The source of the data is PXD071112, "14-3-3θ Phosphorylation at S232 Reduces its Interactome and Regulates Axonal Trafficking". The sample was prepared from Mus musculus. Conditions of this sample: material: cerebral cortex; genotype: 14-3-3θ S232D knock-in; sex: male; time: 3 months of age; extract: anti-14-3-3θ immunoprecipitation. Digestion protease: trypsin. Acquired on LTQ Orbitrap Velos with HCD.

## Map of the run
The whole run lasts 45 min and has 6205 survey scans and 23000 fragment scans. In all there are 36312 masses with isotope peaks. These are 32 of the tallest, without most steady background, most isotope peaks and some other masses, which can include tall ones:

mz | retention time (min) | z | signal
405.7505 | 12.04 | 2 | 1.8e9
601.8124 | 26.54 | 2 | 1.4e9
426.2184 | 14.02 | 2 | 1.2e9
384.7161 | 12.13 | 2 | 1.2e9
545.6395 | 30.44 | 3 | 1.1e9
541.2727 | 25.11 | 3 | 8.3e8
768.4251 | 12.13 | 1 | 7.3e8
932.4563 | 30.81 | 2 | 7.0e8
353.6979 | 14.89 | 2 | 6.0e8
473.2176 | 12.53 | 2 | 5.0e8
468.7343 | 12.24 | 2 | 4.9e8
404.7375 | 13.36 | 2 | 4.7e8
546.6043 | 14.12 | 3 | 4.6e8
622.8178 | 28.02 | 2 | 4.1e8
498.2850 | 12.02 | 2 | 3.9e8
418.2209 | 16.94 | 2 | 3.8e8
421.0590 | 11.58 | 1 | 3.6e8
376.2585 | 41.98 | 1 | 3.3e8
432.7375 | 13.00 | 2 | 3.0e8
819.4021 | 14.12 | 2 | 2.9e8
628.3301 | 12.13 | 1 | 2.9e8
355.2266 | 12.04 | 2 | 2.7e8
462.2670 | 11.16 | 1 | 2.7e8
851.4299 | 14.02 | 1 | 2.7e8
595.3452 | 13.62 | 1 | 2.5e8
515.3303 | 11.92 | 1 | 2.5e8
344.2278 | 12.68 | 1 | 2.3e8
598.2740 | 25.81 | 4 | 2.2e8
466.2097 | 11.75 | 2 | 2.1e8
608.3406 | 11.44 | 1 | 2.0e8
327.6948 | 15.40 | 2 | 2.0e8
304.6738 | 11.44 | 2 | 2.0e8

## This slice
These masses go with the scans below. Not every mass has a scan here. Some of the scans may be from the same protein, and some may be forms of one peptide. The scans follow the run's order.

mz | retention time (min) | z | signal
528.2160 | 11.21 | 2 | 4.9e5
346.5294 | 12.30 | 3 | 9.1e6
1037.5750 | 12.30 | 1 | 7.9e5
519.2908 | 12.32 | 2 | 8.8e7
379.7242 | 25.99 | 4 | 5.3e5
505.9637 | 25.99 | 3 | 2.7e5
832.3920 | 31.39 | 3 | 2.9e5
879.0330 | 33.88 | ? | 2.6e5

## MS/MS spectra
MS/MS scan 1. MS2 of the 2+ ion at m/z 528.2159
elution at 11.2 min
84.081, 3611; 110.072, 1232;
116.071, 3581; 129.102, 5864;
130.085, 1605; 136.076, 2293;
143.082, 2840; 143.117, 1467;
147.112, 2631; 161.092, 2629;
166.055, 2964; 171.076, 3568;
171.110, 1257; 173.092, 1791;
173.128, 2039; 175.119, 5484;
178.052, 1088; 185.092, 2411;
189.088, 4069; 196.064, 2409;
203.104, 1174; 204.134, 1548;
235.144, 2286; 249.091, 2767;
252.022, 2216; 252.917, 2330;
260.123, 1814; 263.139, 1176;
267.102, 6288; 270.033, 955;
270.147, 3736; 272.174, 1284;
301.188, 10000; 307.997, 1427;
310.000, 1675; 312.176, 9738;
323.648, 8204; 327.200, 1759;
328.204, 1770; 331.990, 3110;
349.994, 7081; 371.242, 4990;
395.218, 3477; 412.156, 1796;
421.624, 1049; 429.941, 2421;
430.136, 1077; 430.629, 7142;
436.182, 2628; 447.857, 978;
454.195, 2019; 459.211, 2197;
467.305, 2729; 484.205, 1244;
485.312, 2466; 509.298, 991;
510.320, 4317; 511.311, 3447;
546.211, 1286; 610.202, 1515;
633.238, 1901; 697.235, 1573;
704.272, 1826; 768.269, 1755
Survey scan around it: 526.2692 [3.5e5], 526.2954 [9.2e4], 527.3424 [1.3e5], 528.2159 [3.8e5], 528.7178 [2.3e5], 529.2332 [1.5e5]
Peak assignments: {"175.119": "y1", "312.176": "y2", "459.211": "y3", "610.202": "y4", "697.235": "y5", "768.269": "y6", "189.088": "b2", "633.238": "y5-CH4SO", "704.272": "y6-CH4SO", "171.076": "b2-H2O", "270.147": "b3-H2O", "161.092": "a2", "110.072": "Imm-H"}
Ranking:
1. STVASC[Trioxidation]M[Oxidation]HR - 0.90
Protein: Calcium/calmodulin-dependent protein kinase type II subunit alpha (Camk2a, P11798)

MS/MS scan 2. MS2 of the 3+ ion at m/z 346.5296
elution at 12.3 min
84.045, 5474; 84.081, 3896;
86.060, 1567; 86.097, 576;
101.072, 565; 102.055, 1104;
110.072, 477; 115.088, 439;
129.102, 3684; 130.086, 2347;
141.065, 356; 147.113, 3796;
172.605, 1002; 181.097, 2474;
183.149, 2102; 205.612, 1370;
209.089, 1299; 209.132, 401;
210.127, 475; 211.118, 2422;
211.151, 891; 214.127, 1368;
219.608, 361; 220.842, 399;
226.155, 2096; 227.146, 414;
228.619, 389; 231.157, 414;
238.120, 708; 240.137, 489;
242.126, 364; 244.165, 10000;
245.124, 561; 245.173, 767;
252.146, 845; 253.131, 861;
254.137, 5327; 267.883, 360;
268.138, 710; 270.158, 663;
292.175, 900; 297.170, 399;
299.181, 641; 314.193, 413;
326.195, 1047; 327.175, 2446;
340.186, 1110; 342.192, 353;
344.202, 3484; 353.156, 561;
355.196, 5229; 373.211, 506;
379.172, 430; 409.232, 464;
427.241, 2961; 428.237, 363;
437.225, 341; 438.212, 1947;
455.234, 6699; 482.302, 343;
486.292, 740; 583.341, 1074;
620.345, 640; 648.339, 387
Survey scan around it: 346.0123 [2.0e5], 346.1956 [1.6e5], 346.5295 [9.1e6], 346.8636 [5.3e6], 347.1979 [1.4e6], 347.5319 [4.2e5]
Peak assignments: {"147.113": "y1", "244.165": "y2", "373.211": "y3", "486.292": "y4", "583.341": "y5", "292.175": "y5^2+", "270.158": "b2", "327.175": "b3", "455.234": "b4", "129.102": "y1-H2O", "130.086": "y1-NH3", "226.155": "y2-H2O", "355.196": "y3-H2O", "252.146": "b2-H2O", "253.131": "b2-NH3", "437.225": "b4-H2O", "438.212": "b4-NH3", "219.608": "b4-NH3^2+", "268.138": "b5-NH3^2+", "648.339": "b6-NH3", "86.060": "a1", "299.181": "a3", "427.241": "a4", "340.186": "int(PLE)", "84.045": "Imm-E-H2O", "84.081": "Imm-K-NH3", "86.097": "Imm-L/I", "101.072": "Imm-Q", "102.055": "Imm-E"}
Ranking:
1. [Acetyl]-ARGQPLEPK - 0.85

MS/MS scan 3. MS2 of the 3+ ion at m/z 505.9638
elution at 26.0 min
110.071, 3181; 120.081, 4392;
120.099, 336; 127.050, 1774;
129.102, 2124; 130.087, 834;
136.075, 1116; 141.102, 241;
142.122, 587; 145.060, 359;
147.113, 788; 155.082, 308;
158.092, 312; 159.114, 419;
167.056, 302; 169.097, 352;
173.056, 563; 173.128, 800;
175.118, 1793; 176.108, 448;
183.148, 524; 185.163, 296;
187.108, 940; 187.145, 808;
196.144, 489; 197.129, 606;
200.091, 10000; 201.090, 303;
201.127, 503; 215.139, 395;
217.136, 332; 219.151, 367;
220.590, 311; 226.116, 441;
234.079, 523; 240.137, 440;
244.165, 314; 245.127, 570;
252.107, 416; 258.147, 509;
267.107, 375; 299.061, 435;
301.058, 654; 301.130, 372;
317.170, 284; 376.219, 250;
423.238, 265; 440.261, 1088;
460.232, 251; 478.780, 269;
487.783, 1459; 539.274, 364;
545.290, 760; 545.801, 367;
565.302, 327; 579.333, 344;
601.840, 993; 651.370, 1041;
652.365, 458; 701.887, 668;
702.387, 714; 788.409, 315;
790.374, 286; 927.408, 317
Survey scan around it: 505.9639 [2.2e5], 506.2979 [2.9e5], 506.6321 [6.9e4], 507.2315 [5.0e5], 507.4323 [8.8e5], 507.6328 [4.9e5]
Peak assignments: {"175.118": "y1", "440.261": "y4", "487.783": "y8^2+", "545.290": "y9^2+", "601.840": "y10^2+", "651.370": "y11^2+", "701.887": "y12^2+", "215.139": "b2", "158.092": "y1-NH3", "423.238": "y4-NH3", "579.333": "y5-NH3", "197.129": "b2-H2O", "652.365": "b6-H2O", "187.145": "a2", "110.071": "Imm-H", "702.387": "y12^2+ isotope"}
Ranking:
1. ITVLDQHLRPPAR - 0.99
Protein: Alpha-tubulin N-acetyltransferase 1 (Atat1, Q8K341)

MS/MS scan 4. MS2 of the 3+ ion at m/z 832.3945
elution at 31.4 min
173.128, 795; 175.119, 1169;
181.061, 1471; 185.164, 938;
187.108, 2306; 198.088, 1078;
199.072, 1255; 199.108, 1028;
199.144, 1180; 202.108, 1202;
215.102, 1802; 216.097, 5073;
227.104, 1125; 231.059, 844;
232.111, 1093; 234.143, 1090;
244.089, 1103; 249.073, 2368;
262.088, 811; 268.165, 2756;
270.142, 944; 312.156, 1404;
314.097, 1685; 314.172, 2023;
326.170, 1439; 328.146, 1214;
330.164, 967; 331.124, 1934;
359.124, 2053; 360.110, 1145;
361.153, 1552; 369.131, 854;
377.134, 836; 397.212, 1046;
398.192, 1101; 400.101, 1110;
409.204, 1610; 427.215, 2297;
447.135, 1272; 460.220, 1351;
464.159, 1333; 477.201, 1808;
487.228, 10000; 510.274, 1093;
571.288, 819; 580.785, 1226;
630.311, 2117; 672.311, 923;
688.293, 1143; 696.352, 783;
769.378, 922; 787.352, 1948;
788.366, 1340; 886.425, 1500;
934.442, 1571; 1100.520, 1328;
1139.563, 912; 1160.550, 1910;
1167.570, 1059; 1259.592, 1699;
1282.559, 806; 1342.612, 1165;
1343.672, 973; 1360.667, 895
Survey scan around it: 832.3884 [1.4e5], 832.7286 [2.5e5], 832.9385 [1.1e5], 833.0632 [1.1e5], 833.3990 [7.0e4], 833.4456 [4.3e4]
Peak assignments: {"249.073": "y2", "377.134": "y3", "464.159": "y4", "330.164": "b3", "477.201": "b4", "934.442": "b8", "1160.550": "b10", "580.785": "b10^2+", "630.311": "b11^2+", "1360.667": "b12", "231.059": "y2-H2O", "359.124": "y3-H2O", "360.110": "y3-NH3", "447.135": "y4-NH3", "199.072": "b2-H2O", "312.156": "b3-H2O", "1343.672": "b12-NH3", "672.311": "b12-NH3^2+", "314.172": "int(VVD)", "326.170": "int(PEV)", "328.146": "int(TPE)", "331.124": "int(SQD)", "361.153": "int(VTC[Carbamidomethyl])", "427.215": "int(TPEV)", "460.220": "int(VTC[Carbamidomethyl]V)"}
Ranking:
1. DTLM[Oxidation]ISRTPEVTC[Carbamidomethyl]VVVDVSQDD - 0.90

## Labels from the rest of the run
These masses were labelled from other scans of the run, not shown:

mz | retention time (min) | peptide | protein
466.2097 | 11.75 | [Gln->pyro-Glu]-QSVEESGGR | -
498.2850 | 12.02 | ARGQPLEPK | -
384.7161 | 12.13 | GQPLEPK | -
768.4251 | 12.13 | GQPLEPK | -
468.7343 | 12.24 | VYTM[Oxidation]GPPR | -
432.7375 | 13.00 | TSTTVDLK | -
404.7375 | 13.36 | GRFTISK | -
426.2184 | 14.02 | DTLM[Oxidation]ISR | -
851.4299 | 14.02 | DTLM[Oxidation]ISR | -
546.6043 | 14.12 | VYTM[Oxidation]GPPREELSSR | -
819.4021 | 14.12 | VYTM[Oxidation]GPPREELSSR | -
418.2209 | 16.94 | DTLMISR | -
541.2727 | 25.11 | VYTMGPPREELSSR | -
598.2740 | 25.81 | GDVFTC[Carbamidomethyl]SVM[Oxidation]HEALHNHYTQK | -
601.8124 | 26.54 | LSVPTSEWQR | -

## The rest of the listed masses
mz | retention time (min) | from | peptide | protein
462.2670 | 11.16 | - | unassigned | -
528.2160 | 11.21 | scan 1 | STVASC[Trioxidation]M[Oxidation]HR | Camk2a
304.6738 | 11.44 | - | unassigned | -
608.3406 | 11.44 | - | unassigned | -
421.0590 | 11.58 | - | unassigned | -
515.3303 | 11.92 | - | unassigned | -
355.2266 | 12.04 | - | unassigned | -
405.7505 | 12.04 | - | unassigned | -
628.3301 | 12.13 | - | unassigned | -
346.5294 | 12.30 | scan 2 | [Acetyl]-ARGQPLEPK | -
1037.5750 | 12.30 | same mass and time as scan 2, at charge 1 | [Acetyl]-ARGQPLEPK | -
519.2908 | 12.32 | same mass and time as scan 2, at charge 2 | [Acetyl]-ARGQPLEPK | -
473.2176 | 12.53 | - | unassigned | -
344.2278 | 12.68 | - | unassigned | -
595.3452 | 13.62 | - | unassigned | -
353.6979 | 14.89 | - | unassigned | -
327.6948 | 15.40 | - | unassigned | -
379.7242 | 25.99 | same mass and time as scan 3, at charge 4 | ITVLDQHLRPPAR | Atat1
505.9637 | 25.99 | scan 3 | ITVLDQHLRPPAR | Atat1
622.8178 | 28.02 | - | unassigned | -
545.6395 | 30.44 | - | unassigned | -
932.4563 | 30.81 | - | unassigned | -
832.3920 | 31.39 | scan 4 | DTLM[Oxidation]ISRTPEVTC[Carbamidomethyl]VVVDVSQDD | -
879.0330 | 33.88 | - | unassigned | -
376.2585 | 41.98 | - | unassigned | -